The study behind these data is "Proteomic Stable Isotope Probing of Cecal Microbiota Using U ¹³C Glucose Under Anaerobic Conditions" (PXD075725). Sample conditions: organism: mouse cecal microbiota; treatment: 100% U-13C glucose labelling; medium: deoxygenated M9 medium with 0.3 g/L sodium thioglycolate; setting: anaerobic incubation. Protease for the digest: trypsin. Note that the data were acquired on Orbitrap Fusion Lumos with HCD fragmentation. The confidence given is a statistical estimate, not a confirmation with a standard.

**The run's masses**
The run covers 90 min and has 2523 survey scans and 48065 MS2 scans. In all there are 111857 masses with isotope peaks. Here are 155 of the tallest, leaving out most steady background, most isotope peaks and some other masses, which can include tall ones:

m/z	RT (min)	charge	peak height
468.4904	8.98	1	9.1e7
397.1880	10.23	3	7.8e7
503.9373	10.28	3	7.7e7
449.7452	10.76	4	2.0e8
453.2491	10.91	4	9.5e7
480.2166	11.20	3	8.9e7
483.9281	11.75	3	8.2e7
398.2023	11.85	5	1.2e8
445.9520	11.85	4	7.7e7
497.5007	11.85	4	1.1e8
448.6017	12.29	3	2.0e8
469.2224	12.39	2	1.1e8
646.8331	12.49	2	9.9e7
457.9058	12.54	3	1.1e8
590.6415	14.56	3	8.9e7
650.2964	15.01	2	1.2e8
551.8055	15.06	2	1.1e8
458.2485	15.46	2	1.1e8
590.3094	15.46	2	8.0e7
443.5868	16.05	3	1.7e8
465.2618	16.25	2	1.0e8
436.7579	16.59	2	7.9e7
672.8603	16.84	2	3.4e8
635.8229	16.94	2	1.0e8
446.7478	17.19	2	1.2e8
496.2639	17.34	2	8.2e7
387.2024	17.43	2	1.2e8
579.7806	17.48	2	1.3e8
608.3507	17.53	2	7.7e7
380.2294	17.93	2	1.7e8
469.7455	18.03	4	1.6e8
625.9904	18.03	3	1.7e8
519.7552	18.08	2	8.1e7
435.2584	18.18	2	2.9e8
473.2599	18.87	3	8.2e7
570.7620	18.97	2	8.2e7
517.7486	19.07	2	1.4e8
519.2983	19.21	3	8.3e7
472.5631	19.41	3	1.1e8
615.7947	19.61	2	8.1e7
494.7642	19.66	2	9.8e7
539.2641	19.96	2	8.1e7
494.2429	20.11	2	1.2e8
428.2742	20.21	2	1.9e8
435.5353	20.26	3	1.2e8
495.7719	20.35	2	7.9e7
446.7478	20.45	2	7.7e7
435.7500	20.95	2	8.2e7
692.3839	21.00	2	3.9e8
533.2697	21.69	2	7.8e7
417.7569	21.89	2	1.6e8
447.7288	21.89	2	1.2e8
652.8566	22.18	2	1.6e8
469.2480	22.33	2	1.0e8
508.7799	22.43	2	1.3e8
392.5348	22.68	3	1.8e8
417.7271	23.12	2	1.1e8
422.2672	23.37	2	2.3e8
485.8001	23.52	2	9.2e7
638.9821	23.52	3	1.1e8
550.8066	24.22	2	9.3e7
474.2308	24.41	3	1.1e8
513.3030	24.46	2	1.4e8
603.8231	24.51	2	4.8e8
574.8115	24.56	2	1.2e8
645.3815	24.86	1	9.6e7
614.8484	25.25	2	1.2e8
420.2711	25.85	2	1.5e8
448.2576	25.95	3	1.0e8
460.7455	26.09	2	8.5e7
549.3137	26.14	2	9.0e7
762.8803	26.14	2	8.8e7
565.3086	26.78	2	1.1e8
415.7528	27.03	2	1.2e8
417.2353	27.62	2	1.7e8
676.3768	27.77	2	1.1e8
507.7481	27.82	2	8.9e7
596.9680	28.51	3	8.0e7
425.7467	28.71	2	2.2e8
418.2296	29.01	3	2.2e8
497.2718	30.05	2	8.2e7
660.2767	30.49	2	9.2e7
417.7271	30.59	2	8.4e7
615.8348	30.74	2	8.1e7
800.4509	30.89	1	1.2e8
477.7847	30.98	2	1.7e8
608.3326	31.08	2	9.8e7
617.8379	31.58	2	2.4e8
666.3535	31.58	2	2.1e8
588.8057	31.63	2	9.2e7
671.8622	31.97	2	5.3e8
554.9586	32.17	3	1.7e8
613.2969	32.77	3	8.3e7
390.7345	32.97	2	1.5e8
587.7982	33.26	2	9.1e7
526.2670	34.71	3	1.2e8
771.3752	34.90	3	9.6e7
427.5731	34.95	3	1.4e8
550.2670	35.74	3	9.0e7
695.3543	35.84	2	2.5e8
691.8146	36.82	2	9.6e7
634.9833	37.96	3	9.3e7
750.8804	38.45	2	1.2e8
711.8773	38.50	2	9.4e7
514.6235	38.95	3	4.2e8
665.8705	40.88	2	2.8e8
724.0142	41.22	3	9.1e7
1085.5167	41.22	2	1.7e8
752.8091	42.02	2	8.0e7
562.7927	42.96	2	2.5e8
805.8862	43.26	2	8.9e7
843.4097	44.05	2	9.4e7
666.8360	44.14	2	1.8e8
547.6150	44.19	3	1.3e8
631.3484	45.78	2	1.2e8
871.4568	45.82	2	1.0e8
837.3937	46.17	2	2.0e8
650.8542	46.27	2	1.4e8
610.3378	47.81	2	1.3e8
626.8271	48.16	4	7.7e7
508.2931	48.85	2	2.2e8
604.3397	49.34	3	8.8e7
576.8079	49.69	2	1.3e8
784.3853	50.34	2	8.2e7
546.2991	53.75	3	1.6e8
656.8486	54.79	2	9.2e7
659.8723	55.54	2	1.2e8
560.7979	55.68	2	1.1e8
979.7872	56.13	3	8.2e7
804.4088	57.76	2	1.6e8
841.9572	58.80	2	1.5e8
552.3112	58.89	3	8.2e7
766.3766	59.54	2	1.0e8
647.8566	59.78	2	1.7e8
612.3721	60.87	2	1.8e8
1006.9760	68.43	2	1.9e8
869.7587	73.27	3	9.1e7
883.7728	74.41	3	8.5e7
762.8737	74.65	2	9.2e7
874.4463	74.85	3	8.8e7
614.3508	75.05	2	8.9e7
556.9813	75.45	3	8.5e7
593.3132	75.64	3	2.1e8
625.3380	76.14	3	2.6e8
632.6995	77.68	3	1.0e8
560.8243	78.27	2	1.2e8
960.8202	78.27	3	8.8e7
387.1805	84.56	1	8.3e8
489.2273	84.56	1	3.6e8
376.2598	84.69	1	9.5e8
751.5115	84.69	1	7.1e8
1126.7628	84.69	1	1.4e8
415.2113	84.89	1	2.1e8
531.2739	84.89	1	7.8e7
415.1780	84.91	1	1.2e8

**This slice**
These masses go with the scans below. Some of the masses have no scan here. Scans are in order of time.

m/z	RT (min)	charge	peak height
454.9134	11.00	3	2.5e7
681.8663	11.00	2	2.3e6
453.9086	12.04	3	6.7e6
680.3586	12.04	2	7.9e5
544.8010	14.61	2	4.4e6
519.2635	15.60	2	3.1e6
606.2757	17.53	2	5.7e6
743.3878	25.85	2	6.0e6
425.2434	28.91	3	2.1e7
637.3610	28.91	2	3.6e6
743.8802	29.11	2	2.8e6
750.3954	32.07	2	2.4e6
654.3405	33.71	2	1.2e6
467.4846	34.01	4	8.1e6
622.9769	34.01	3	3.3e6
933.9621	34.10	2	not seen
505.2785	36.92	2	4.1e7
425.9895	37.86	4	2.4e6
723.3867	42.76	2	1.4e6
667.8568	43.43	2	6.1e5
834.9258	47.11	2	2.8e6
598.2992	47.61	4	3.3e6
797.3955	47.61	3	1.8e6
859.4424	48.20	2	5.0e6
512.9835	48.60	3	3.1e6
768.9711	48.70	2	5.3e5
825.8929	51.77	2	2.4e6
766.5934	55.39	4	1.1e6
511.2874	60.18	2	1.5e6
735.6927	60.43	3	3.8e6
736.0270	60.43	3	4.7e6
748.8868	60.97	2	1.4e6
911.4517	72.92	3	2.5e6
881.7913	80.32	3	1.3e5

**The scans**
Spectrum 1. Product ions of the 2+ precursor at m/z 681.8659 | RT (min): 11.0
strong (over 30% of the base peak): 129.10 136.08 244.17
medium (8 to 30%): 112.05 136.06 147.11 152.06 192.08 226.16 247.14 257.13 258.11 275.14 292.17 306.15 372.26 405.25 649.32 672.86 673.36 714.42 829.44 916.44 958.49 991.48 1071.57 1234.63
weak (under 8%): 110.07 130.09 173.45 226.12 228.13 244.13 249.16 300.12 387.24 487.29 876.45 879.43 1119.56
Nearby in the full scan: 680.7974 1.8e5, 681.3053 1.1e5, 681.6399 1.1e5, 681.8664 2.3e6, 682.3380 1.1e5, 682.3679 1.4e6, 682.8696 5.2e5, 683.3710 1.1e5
Candidate sequences:
#1 KYIEDGGIDKPK: 0.99
Assigned peaks: 129.10 = y1-18, 244.17 = y2, 136.08 = immonium Y, 1071.57 = y10, 958.49 = y9, 372.26 = y3, 714.42 = y7, 226.16 = y2-18, 991.48 = b9, 147.11 = y1, 829.44 = y8, 673.36 = p-17^2+, 292.17 = b2, 405.25 = b3, 1234.63 = y11, 275.14 = b2-17, 672.86 = p-18^2+, 649.32 = b5, 244.13 = DK internal, 1119.56 = b10, 387.24 = b3-18, 228.13 = GGI internal, 876.45 = b8, 130.09 = y1-17, 487.29 = y4

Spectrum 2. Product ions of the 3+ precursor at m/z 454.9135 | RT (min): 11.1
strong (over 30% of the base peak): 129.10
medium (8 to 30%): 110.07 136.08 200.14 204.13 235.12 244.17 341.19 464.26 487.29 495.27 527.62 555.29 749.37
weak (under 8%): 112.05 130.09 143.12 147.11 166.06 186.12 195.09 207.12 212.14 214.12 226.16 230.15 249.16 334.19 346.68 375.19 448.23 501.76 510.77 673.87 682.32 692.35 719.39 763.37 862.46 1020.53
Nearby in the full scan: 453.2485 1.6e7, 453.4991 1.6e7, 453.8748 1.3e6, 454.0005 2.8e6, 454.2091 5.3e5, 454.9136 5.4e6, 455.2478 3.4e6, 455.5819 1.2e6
The same neutral mass as scan 1, in a different charge state and at about the same time. The peaks in common include scan 1's y1, y2 and y4.
Candidate sequences:
#1 KYIEDGGIDKPK: 0.90
Assigned peaks: 129.10 = y1-18, 487.29 = y4, 136.08 = immonium Y, 244.17 = y2, 147.11 = y1, 130.09 = y1-17, 763.37 = b7, 226.16 = y2-18

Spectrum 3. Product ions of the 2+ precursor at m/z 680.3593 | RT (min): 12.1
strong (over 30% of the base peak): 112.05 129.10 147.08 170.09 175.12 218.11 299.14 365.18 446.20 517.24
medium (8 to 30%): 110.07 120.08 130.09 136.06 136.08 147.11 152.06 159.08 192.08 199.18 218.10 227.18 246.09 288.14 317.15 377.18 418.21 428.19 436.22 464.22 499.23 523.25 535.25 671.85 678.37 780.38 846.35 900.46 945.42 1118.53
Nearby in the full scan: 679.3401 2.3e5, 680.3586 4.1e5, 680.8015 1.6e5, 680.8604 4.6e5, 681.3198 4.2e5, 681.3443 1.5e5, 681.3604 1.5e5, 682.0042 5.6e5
Candidate sequences:
#1 KLEDAKEELER: 0.60
Assigned peaks: 175.12 = y1, 671.85 = p-17^2+, 1118.53 = y9

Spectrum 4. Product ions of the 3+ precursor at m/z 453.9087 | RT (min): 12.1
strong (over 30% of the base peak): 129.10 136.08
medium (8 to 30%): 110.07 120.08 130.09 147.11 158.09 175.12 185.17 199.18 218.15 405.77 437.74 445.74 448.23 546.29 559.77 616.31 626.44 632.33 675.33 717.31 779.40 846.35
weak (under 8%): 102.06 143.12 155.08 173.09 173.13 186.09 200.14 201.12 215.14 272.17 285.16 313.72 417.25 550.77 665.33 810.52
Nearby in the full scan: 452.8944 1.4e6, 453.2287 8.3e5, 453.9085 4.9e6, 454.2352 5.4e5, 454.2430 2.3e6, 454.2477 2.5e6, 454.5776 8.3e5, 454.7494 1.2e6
Candidate sequences:
#1 KLEDAKEELER: 0.99
Assigned peaks: 675.33 = y5, 175.12 = y1, 616.31 = y10^2+, 448.23 = p-17^3+, 546.29 = y4, 437.74 = y7^2+, 158.09 = y1-17, 559.77 = y9^2+, 417.25 = y3, 102.06 = immonium E, 550.77 = y9-18^2+

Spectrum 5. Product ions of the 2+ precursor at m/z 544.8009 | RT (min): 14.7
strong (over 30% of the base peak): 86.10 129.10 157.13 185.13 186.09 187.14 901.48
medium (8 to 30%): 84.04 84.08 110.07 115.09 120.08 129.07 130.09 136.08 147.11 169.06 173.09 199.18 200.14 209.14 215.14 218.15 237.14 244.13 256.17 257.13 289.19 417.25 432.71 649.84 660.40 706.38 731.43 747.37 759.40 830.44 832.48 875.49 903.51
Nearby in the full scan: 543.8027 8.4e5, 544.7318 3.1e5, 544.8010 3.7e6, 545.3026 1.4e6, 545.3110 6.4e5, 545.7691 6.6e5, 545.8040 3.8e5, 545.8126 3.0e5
Candidate sequences:
#1 GQATATLEVAK: 0.99
Assigned peaks: 86.10 = immonium L/I, 129.10 = y1-18, 186.09 = b2, 169.06 = b2-17, 147.11 = y1, 903.51 = y9, 84.08 = immonium K-17, 832.48 = y8, 200.14 = y2-18, 84.04 = immonium E-18, 731.43 = y7, 257.13 = b3, 130.09 = y1-17, 218.15 = y2, 660.40 = y6, 244.13 = ATA internal

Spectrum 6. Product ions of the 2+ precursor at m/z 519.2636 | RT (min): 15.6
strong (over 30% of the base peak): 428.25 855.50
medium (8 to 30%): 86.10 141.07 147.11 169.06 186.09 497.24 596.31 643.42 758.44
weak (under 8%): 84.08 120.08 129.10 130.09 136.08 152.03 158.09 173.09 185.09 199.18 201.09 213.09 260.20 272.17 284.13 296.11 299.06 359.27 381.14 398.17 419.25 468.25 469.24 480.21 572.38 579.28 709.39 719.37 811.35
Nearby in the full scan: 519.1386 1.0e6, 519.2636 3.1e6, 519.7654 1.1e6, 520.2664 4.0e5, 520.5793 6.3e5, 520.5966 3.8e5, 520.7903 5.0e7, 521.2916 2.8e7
Candidate sequences: no reliable match

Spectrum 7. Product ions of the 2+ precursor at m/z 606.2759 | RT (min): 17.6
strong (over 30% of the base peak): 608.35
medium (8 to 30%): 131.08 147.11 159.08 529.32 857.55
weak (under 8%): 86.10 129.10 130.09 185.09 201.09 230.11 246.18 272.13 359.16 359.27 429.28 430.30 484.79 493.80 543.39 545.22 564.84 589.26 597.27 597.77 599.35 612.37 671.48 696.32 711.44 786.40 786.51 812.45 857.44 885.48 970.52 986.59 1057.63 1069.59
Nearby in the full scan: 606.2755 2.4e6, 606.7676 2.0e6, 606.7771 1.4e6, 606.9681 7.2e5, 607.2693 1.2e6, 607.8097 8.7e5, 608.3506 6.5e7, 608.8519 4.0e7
Candidate sequences:
#1 QETSAYNGWR: 0.60
Assigned peaks: 230.11 = a2, 359.16 = b3, 597.77 = p-17^2+, 597.27 = p-18^2+

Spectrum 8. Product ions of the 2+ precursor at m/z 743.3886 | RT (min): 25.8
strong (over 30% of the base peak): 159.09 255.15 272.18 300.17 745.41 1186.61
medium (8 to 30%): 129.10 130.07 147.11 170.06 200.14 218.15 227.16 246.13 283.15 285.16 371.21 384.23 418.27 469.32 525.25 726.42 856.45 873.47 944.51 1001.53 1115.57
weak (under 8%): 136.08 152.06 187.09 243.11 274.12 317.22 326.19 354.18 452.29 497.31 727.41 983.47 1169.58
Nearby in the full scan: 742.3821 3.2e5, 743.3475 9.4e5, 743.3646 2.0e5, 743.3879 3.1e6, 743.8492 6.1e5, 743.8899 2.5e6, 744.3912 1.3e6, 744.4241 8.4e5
Candidate sequences:
#1 WLANGAQPTETVAK: 0.99
Assigned peaks: 272.18 = a2, 745.41 = y7, 300.17 = b2, 1186.61 = y12, 159.09 = immonium W, 1001.53 = y10, 1115.57 = y11, 856.45 = y8-17, 371.21 = b3, 218.15 = y2, 873.47 = y8, 129.10 = y1-18, 418.27 = y4, 147.11 = y1, 944.51 = y9, 525.25 = b5-17, 243.11 = ANG internal, 1169.58 = y12-17, 727.41 = y7-18, 317.22 = y3

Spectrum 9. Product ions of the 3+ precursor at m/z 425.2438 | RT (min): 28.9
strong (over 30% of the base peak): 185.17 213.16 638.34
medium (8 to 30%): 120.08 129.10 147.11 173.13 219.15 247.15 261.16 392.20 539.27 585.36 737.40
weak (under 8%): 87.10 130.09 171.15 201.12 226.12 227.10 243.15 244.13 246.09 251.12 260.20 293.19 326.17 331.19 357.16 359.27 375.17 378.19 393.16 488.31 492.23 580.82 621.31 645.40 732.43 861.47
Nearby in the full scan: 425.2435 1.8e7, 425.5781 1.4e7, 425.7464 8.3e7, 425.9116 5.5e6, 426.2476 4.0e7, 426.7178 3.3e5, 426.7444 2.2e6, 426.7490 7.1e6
Candidate sequences:
#1 LGNKEFPEVLK: 0.90
Assigned peaks: 129.10 = y1-18, 120.08 = immonium F, 147.11 = y1, 585.36 = y5, 130.09 = y1-17, 260.20 = y2, 293.19 = y5^2+, 732.43 = y6, 861.47 = y7, 580.82 = y10^2+, 359.27 = y3, 488.31 = y4

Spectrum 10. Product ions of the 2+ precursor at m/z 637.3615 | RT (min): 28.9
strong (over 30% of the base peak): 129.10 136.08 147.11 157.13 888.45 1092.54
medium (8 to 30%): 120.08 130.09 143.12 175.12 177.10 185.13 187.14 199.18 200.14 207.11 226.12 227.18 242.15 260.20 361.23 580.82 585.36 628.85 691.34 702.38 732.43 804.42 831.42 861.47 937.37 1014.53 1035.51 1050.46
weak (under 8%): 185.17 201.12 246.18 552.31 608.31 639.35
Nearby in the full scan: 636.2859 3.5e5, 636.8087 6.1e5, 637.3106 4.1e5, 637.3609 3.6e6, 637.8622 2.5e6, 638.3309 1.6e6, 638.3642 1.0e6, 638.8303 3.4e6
The same neutral mass as scan 9, in a different charge state and at about the same time. The peaks in common include that scan's y1, y2, y5, y6, y7 and y10^2+.
Candidate sequences:
#1 LGNKEFPEVLK: 0.99
Assigned peaks: 129.10 = y1-18, 147.11 = y1, 120.08 = immonium F, 260.20 = y2, 130.09 = y1-17, 861.47 = y7, 732.43 = y6, 585.36 = y5, 580.82 = y10^2+, 628.85 = p-17^2+, 143.12 = a2, 1014.53 = b9, 552.31 = y9^2+

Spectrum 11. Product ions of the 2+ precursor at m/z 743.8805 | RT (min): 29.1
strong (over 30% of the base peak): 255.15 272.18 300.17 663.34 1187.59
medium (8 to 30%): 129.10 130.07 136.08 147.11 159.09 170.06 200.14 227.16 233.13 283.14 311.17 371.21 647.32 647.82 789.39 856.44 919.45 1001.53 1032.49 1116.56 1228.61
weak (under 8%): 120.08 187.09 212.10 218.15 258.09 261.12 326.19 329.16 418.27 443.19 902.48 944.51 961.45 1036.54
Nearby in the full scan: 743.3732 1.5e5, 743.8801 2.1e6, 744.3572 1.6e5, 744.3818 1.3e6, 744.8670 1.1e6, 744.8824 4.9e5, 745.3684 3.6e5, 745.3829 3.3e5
Against scan 8, the neutral mass is about 0.98 Da heavier. Recurring here: that scan's b2, b3, y1, y2, y4, y9 and y10. Moved by the same mass: that scan's y11 to 1116.56, y12 to 1187.59.
Candidate sequences:
#1 WLAN[Deamidated]GAQPTETVAK: 0.99
Assigned peaks: 272.18 = a2, 1187.59 = y12, 300.17 = b2, 159.09 = immonium W, 1116.56 = y11, 1001.53 = y10, 129.10 = y1-18, 371.21 = b3, 147.11 = y1, 856.44 = y8-17, 218.15 = y2, 418.27 = y4, 944.51 = y9

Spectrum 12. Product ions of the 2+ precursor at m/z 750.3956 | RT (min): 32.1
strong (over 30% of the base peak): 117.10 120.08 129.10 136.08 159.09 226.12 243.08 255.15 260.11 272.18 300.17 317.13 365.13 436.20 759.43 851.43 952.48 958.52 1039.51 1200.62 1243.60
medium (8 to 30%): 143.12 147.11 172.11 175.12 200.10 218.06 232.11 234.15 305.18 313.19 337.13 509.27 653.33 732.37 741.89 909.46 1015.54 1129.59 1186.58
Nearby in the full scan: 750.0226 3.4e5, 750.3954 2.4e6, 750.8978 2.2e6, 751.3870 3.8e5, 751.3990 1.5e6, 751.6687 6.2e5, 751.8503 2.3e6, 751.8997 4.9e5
Candidate sequences:
#1 WLANGAQPTE[Methyl]TVAK: 0.35
Assigned peaks: 272.18 = a2, 759.43 = y7, 958.52 = y9, 129.10 = y1-18, 300.17 = b2, 1200.62 = y12, 159.09 = immonium W, 147.11 = y1, 1015.54 = y10, 1129.59 = y11

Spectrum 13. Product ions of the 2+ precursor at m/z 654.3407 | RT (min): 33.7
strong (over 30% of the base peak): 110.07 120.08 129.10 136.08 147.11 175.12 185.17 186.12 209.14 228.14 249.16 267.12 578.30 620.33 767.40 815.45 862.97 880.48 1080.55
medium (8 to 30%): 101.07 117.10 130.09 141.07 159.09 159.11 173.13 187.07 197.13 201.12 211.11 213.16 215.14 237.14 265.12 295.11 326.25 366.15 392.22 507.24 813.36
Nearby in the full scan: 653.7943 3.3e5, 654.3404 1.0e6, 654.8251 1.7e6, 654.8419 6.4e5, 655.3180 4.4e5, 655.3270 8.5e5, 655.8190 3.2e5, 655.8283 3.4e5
Candidate sequences:
#1 VQFNGAIGPYKGG: 0.60
Assigned peaks: 136.08 = immonium Y, 120.08 = immonium F, 228.14 = b2, 578.30 = y6, 1080.55 = y11, 211.11 = b2-17, 101.07 = immonium Q

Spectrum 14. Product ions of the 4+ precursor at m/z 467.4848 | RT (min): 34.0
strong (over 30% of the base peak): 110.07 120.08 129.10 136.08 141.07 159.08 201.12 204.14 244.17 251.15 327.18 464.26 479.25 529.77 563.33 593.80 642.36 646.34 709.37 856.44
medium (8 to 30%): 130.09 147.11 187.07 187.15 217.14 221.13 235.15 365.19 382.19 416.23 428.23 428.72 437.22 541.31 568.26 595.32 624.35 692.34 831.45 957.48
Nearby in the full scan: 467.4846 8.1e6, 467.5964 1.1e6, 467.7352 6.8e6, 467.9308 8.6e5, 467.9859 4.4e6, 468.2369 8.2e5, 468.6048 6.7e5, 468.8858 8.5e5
Candidate sequences:
#1 GELHMIGATTFNEYRK: 0.99
Assigned peaks: 120.08 = immonium F, 709.37 = y5, 136.08 = immonium Y, 159.08 = a2, 856.44 = y6, 251.15 = LH internal, 129.10 = y1-18, 110.07 = immonium H, 593.80 = y10^2+, 479.25 = y7^2+, 529.77 = y8^2+, 428.72 = y6^2+, 187.07 = b2, 147.11 = y1, 595.32 = y4, 957.48 = y7, 382.19 = LHM internal, 437.22 = b4, 568.26 = b5, 130.09 = y1-17, 692.34 = y5-17
Apparently also in the isolation window: RVDGLTLGEAIEK, charge 3, m/z 467.60; its peaks: 428.23 = b4, 541.31 = b5, 642.36 = b6, 646.34 = y6

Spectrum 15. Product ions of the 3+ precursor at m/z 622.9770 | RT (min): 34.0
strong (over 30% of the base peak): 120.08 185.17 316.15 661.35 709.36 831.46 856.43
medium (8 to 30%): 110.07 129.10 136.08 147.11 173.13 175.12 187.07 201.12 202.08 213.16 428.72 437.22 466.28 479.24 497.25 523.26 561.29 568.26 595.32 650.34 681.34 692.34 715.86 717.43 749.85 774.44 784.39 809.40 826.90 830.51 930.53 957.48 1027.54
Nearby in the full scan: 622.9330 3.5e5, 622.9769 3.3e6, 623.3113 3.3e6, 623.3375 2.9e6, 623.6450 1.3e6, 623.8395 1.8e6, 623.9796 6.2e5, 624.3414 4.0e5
Same neutral mass as scan 14, at another charge and at about the same time. The peaks in common include that scan's b5, y1, y4, y5, y6, y6^2+, y7 and y7^2+.
Candidate sequences:
#1 GELHMIGATTFNEYRK: 0.99
Assigned peaks: 120.08 = immonium F, 709.36 = y5, 856.43 = y6, 136.08 = immonium Y, 129.10 = y1-18, 809.40 = b8, 715.86 = y12^2+, 428.72 = y6^2+, 523.26 = y13^3+, 784.39 = y13^2+, 110.07 = immonium H, 466.28 = y3, 437.22 = b4, 595.32 = y4, 957.48 = y7, 568.26 = b5, 479.24 = y7^2+, 650.34 = y11^2+, 147.11 = y1, 681.34 = b6, 692.34 = y5-17, 187.07 = b2, 497.25 = b10-18^2+

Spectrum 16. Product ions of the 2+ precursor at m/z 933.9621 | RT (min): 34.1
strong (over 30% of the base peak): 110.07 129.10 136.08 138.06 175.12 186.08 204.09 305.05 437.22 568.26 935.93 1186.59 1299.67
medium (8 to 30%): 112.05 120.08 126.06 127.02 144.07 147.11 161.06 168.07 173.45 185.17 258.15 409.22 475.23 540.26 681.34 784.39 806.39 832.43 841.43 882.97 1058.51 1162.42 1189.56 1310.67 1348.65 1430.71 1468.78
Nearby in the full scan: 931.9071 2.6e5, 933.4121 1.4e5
Same neutral mass as scan 14, at another charge and at about the same time. Recurring here: that scan's b4, b5 and y1.
Candidate sequences:
#1 GELHMIGATTFNEYRK: 0.90
Assigned peaks: 1186.59 = y10, 129.10 = y1-18, 568.26 = b5, 110.07 = immonium H, 437.22 = b4, 136.08 = immonium Y, 1299.67 = y11, 120.08 = immonium F, 409.22 = a4, 681.34 = b6, 1430.71 = y12, 147.11 = y1, 784.39 = y13^2+, 540.26 = a5

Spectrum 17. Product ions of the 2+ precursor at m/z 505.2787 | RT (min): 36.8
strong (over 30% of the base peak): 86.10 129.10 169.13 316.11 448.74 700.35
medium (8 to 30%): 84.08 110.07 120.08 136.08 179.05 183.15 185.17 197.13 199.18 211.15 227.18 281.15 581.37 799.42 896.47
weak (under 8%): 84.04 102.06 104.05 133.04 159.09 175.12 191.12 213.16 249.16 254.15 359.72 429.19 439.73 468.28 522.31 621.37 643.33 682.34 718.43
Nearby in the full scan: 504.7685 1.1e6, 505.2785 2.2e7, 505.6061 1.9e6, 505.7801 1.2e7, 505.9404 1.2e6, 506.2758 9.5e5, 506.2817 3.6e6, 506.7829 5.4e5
Candidate sequences: no reliable match

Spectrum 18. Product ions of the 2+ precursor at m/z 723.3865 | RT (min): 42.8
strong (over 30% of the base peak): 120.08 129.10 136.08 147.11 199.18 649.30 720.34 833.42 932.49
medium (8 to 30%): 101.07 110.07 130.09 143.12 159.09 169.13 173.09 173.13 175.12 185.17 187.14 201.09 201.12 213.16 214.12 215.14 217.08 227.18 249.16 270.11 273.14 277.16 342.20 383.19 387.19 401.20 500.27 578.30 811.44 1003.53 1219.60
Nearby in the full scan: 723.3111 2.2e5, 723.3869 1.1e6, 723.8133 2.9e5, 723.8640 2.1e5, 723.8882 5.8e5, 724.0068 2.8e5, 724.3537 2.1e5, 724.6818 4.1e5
Candidate sequences:
#1 LIDTAVIAGC[Carbamidomethyl]DAVK: 0.99
Assigned peaks: 129.10 = y1-18, 199.18 = a2, 833.42 = y8, 720.34 = y7, 932.49 = y9, 649.30 = y6, 147.11 = y1, 227.18 = b2, 1219.60 = y12, 130.09 = y1-17, 387.19 = DTAV internal, 342.20 = b3, 401.20 = IDTA internal, 1003.53 = y10

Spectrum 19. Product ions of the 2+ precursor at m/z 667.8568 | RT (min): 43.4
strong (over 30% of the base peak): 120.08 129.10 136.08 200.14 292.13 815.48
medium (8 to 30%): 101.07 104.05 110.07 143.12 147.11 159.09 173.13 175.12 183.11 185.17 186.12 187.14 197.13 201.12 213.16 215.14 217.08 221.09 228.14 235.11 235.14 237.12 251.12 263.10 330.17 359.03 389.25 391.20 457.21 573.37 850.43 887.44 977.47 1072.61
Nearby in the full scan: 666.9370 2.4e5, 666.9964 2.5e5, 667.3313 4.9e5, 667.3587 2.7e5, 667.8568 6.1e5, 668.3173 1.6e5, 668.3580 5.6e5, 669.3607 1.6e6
Candidate sequences:
#1 FDGSINQAITIR: 0.75
Assigned peaks: 120.08 = immonium F, 292.13 = a3, 815.48 = y7, 175.12 = y1, 573.37 = y5, 389.25 = y3, 263.10 = b2, 235.11 = a2, 101.07 = immonium Q, 1072.61 = y10

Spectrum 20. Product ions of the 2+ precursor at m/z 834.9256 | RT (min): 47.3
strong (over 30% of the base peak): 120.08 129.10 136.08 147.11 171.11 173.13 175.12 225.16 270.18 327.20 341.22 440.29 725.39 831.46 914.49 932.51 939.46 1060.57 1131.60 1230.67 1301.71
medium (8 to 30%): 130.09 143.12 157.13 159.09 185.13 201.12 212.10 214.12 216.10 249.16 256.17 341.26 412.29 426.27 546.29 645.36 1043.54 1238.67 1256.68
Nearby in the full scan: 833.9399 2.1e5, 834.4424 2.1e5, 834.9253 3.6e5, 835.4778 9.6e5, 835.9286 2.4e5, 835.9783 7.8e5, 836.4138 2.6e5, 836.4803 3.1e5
Candidate sequences:
#1 NPSNPAIVSEIDGEVK: 0.60
Assigned peaks: 129.10 = y1-18, 147.11 = y1, 212.10 = b2, 1256.68 = y12, 1238.67 = y12-18, 130.09 = y1-17

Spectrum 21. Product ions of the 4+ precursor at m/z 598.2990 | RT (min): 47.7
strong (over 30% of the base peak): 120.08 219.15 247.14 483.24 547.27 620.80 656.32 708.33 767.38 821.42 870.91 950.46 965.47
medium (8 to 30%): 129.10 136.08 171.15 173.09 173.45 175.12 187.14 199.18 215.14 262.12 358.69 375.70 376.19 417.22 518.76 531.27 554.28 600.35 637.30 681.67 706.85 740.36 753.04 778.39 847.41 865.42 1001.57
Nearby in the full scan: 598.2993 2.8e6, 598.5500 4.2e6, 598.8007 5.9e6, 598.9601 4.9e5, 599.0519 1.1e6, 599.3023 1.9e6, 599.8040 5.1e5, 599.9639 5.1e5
Candidate sequences:
#1 IGDNHQLSLTAFGAPQWHNQR: 0.99
Assigned peaks: 120.08 = immonium F, 483.24 = y7^2+, 620.80 = y10^2+, 547.27 = y9^2+, 965.47 = y7, 656.32 = y11^2+, 554.28 = y4, 173.09 = TA internal, 865.42 = b8, 740.36 = y5, 706.85 = y12^2+, 847.41 = b8-18, 175.12 = y1, 215.14 = LT internal, 531.27 = b10-18^2+, 518.76 = y8^2+, 778.39 = b7, 187.14 = LT-28 internal, 417.22 = y3

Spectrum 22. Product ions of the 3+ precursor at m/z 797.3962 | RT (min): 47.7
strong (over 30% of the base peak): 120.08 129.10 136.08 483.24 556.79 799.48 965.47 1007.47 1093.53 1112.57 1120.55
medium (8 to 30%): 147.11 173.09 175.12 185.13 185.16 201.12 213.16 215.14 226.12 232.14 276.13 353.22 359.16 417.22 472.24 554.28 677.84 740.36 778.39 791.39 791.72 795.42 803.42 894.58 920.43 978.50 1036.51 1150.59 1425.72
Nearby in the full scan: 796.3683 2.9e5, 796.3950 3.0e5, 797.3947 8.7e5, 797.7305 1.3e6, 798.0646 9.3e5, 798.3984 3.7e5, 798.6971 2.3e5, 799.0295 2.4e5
Same neutral mass as scan 21, in a different charge state and at about the same time. Recurring here: scan 21's b7, y1, y3, y4, y5, y7 and y7^2+.
Candidate sequences:
#1 IGDNHQLSLTAFGAPQWHNQR: 0.99
Assigned peaks: 965.47 = y7, 483.24 = y7^2+, 120.08 = immonium F, 1093.53 = y9, 791.72 = p-17^3+, 175.12 = y1, 740.36 = y5, 554.28 = y4, 226.12 = PQ internal, 1150.59 = b11, 1036.51 = y8, 791.39 = p-18^3+, 417.22 = y3, 1425.72 = b14, 677.84 = b13^2+, 201.12 = LS internal, 215.14 = LT internal, 276.13 = AFG internal, 778.39 = b7, 978.50 = b9
Apparently also in the isolation window: TAADIISESTEADLR, charge 2, m/z 796.39; its peaks: 173.09 = b2, 359.16 = b4, 472.24 = b5, 920.43 = y8, 1007.47 = y9, 1120.55 = y10

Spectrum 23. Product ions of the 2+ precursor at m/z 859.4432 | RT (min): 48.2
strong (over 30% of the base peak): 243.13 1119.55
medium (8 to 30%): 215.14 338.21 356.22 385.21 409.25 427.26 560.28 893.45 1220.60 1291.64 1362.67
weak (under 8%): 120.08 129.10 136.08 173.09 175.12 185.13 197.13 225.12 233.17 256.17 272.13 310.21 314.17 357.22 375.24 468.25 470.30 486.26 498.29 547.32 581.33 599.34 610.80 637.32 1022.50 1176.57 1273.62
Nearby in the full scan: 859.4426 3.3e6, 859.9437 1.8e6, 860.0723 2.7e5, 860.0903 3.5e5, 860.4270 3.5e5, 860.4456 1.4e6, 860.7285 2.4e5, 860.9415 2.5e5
Candidate sequences:
#1 ELLAATPETNMTASIR: 0.99
Assigned peaks: 1119.55 = y10, 243.13 = b2, 1220.60 = y11, 215.14 = a2, 1291.64 = y12, 356.22 = b3, 338.21 = b3-18, 1362.67 = y13, 409.25 = b4-18, 560.28 = y10^2+, 427.26 = b4, 893.45 = y8, 225.12 = b2-18, 581.33 = b6-18, 175.12 = y1, 498.29 = b5, 185.13 = LA internal, 1022.50 = y9, 637.32 = y12-18^2+, 470.30 = a5, 256.17 = LAA internal, 173.09 = AT internal, 599.34 = b6, 547.32 = y5, 375.24 = y3, 610.80 = y11^2+, 1273.62 = y12-18

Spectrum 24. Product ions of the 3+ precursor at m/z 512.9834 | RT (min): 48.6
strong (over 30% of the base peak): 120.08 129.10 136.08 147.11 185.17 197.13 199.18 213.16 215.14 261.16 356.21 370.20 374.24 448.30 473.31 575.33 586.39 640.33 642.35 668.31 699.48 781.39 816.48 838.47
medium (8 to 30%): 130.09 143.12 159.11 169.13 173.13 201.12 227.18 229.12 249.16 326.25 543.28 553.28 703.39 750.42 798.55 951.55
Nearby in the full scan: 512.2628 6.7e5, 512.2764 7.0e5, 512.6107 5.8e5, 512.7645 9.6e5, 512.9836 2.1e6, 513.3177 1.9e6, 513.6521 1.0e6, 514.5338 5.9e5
Candidate sequences:
#1 VAKEDVPVLLVINK: 0.99
Assigned peaks: 699.48 = y6, 642.35 = b6, 586.39 = y5, 473.31 = y4, 129.10 = y1-18, 197.13 = VP internal, 838.47 = b8, 374.24 = y3, 261.16 = y2, 147.11 = y1, 370.20 = b7^2+, 185.17 = VL-28 internal, 213.16 = VL internal, 448.30 = y8^2+, 199.18 = LL-28 internal, 169.13 = VP-28 internal, 130.09 = y1-17, 543.28 = b5, 227.18 = LL internal, 326.25 = VLL internal, 798.55 = y7, 143.12 = a2, 951.55 = b9

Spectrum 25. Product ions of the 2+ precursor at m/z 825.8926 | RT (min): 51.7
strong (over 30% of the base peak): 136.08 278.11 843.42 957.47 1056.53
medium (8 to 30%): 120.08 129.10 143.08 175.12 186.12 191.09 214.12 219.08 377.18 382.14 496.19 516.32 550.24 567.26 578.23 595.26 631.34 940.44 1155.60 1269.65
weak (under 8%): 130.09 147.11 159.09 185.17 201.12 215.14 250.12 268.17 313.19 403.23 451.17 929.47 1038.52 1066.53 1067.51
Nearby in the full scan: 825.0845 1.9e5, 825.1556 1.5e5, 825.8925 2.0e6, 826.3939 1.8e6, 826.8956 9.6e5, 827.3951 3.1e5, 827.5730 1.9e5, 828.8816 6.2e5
Candidate sequences:
#1 SMYNVVNPDDIVER: 0.99
Assigned peaks: 1056.53 = y9, 843.42 = y7, 957.47 = y8, 136.08 = immonium Y, 278.11 = YN internal, 191.09 = a2, 595.26 = b5, 175.12 = y1, 496.19 = b4, 219.08 = b2, 516.32 = y4, 631.34 = y5, 377.18 = YNV internal, 1155.60 = y10, 1269.65 = y11, 186.12 = NV-28 internal, 382.14 = b3, 578.23 = b5-17, 214.12 = NV internal, 940.44 = y8-17, 567.26 = a5, 403.23 = y3, 250.12 = YN-28 internal, 313.19 = NVV internal

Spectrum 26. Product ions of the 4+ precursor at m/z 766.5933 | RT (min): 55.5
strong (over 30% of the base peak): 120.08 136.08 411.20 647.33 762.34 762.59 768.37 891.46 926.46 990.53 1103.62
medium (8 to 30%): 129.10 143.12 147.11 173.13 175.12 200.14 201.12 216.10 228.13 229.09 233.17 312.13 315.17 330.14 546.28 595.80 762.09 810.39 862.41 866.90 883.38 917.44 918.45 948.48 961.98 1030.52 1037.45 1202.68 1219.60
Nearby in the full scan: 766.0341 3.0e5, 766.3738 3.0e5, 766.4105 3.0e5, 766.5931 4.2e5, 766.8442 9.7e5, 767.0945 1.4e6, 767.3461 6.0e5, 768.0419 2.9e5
Candidate sequences:
#1 QVEDKFYDENLHGVDWDYYTAHYR: 0.60
Assigned peaks: 136.08 = immonium Y, 762.59 = p-17^4+ iso1, 762.34 = p-17^4+, 647.33 = y5, 120.08 = immonium F, 1037.45 = b17-17^2+, 810.39 = y6, 228.13 = b2, 546.28 = y4, 762.09 = p-18^4+, 200.14 = a2, 175.12 = y1

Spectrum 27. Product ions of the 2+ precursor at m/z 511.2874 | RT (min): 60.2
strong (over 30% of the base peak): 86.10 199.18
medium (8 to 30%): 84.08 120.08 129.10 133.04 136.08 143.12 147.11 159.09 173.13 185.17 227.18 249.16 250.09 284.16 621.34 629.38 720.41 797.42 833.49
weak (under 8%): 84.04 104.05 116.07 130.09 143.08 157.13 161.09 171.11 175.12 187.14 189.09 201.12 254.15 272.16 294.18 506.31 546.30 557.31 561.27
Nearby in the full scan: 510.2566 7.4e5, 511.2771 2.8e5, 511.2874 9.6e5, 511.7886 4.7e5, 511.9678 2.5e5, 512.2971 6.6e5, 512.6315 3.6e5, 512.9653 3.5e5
Candidate sequences:
#1 STLVDAFLR: 0.99
Assigned peaks: 86.10 = immonium L/I, 621.34 = y5, 120.08 = immonium F, 720.41 = y6, 284.16 = b3-18, 833.49 = y7, 189.09 = b2, 506.31 = y4, 161.09 = a2, 175.12 = y1

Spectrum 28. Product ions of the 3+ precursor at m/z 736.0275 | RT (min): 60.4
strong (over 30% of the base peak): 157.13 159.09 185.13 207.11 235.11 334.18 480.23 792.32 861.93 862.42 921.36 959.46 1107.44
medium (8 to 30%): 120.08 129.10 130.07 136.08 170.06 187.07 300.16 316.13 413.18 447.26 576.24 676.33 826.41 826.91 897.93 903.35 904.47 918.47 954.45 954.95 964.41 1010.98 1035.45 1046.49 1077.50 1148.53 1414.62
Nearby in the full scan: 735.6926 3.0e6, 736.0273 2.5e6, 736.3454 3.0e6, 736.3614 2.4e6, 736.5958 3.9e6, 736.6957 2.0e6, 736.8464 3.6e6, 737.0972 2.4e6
Candidate sequences:
#1 IALSMKFPEDNPWNNATEK as its M+1 isotope: 0.90
Assigned peaks: 159.09 = immonium W, 185.13 = b2, 862.42 = y7, 480.23 = y8^2+, 959.46 = y8, 157.13 = a2, 954.95 = y16^2+ iso1, 676.33 = y6, 129.10 = y1-18, 1010.98 = y17^2+, 130.07 = y2-17^2+, 954.45 = y16^2+, 120.08 = immonium F, 1414.62 = y12, 1046.49 = y18^2+

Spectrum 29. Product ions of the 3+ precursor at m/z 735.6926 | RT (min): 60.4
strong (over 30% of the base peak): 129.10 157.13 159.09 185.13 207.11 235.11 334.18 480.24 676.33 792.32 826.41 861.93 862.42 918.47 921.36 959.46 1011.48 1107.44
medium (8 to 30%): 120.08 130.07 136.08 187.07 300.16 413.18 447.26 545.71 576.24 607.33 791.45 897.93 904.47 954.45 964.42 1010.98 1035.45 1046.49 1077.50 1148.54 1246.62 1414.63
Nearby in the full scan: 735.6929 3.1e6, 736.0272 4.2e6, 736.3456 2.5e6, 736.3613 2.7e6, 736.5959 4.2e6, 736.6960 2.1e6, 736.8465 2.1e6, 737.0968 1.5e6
Candidate sequences:
#1 IALSMKFPEDNPWNNATEK: 0.90
Assigned peaks: 159.09 = immonium W, 185.13 = b2, 959.46 = y8, 157.13 = a2, 480.24 = y8^2+, 1011.48 = y17^2+ iso1, 676.33 = y6, 129.10 = y1-18, 1010.98 = y17^2+, 1414.63 = y12, 120.08 = immonium F, 1046.49 = y18^2+, 1246.62 = b11, 791.45 = b7

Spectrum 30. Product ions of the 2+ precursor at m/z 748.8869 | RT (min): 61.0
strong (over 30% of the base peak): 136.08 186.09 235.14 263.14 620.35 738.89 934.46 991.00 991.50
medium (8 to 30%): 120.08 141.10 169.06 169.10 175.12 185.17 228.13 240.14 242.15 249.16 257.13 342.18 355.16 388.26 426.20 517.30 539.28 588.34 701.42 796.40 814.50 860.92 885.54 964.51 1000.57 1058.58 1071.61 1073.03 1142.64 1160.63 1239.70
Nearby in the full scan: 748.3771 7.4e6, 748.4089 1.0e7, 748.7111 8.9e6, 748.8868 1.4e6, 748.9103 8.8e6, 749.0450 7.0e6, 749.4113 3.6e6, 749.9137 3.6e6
Candidate sequences:
#1 VIYSAIEDVSAAMK: 0.60
Assigned peaks: 136.08 = immonium Y, 185.17 = a2

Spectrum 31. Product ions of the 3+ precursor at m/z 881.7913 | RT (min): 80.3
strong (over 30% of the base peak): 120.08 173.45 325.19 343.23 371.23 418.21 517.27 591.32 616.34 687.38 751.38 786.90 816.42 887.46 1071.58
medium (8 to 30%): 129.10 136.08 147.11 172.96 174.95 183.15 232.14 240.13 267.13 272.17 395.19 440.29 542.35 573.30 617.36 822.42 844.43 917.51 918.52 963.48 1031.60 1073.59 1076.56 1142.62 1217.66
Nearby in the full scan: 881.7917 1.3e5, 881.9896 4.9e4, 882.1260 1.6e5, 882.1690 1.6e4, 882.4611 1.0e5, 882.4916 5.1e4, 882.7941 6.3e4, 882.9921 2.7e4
Candidate sequences:
#1 VTGIPTYLENDANLAALAEAVVGEGR: 0.90
Assigned peaks: 887.46 = y9, 816.42 = y8, 418.21 = y4, 343.23 = a4, 687.38 = y7, 371.23 = b4, 517.27 = y5, 1071.58 = y11, 616.34 = y6, 240.13 = b3-18, 1142.62 = y12, 136.08 = immonium Y, 232.14 = y2

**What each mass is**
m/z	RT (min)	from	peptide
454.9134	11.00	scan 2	KYIEDGGIDKPK
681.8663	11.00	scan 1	KYIEDGGIDKPK
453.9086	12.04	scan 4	KLEDAKEELER
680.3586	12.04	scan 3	KLEDAKEELER (uncertain)
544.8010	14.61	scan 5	GQATATLEVAK
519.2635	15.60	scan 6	unknown
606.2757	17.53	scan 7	QETSAYNGWR (uncertain)
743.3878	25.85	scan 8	WLANGAQPTETVAK
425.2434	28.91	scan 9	LGNKEFPEVLK
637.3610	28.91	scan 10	LGNKEFPEVLK
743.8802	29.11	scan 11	WLAN[Deamidated]GAQPTETVAK
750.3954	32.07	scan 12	WLANGAQPTE[Methyl]TVAK (only a guess)
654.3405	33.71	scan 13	VQFNGAIGPYKGG (uncertain)
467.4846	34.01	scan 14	GELHMIGATTFNEYRK
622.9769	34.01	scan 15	GELHMIGATTFNEYRK
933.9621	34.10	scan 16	GELHMIGATTFNEYRK
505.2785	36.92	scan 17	unknown
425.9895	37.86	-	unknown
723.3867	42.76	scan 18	LIDTAVIAGC[Carbamidomethyl]DAVK
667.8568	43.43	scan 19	FDGSINQAITIR (uncertain)
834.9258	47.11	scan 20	NPSNPAIVSEIDGEVK (uncertain)
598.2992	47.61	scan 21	IGDNHQLSLTAFGAPQWHNQR
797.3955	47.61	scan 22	IGDNHQLSLTAFGAPQWHNQR
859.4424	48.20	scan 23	ELLAATPETNMTASIR
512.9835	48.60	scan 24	VAKEDVPVLLVINK
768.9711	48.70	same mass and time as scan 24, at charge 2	VAKEDVPVLLVINK
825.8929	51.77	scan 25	SMYNVVNPDDIVER
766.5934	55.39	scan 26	QVEDKFYDENLHGVDWDYYTAHYR (uncertain)
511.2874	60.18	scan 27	STLVDAFLR
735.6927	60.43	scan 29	IALSMKFPEDNPWNNATEK
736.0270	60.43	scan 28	IALSMKFPEDNPWNNATEK as its M+1 isotope
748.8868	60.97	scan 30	VIYSAIEDVSAAMK (uncertain)
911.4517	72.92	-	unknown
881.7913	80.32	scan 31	VTGIPTYLENDANLAALAEAVVGEGR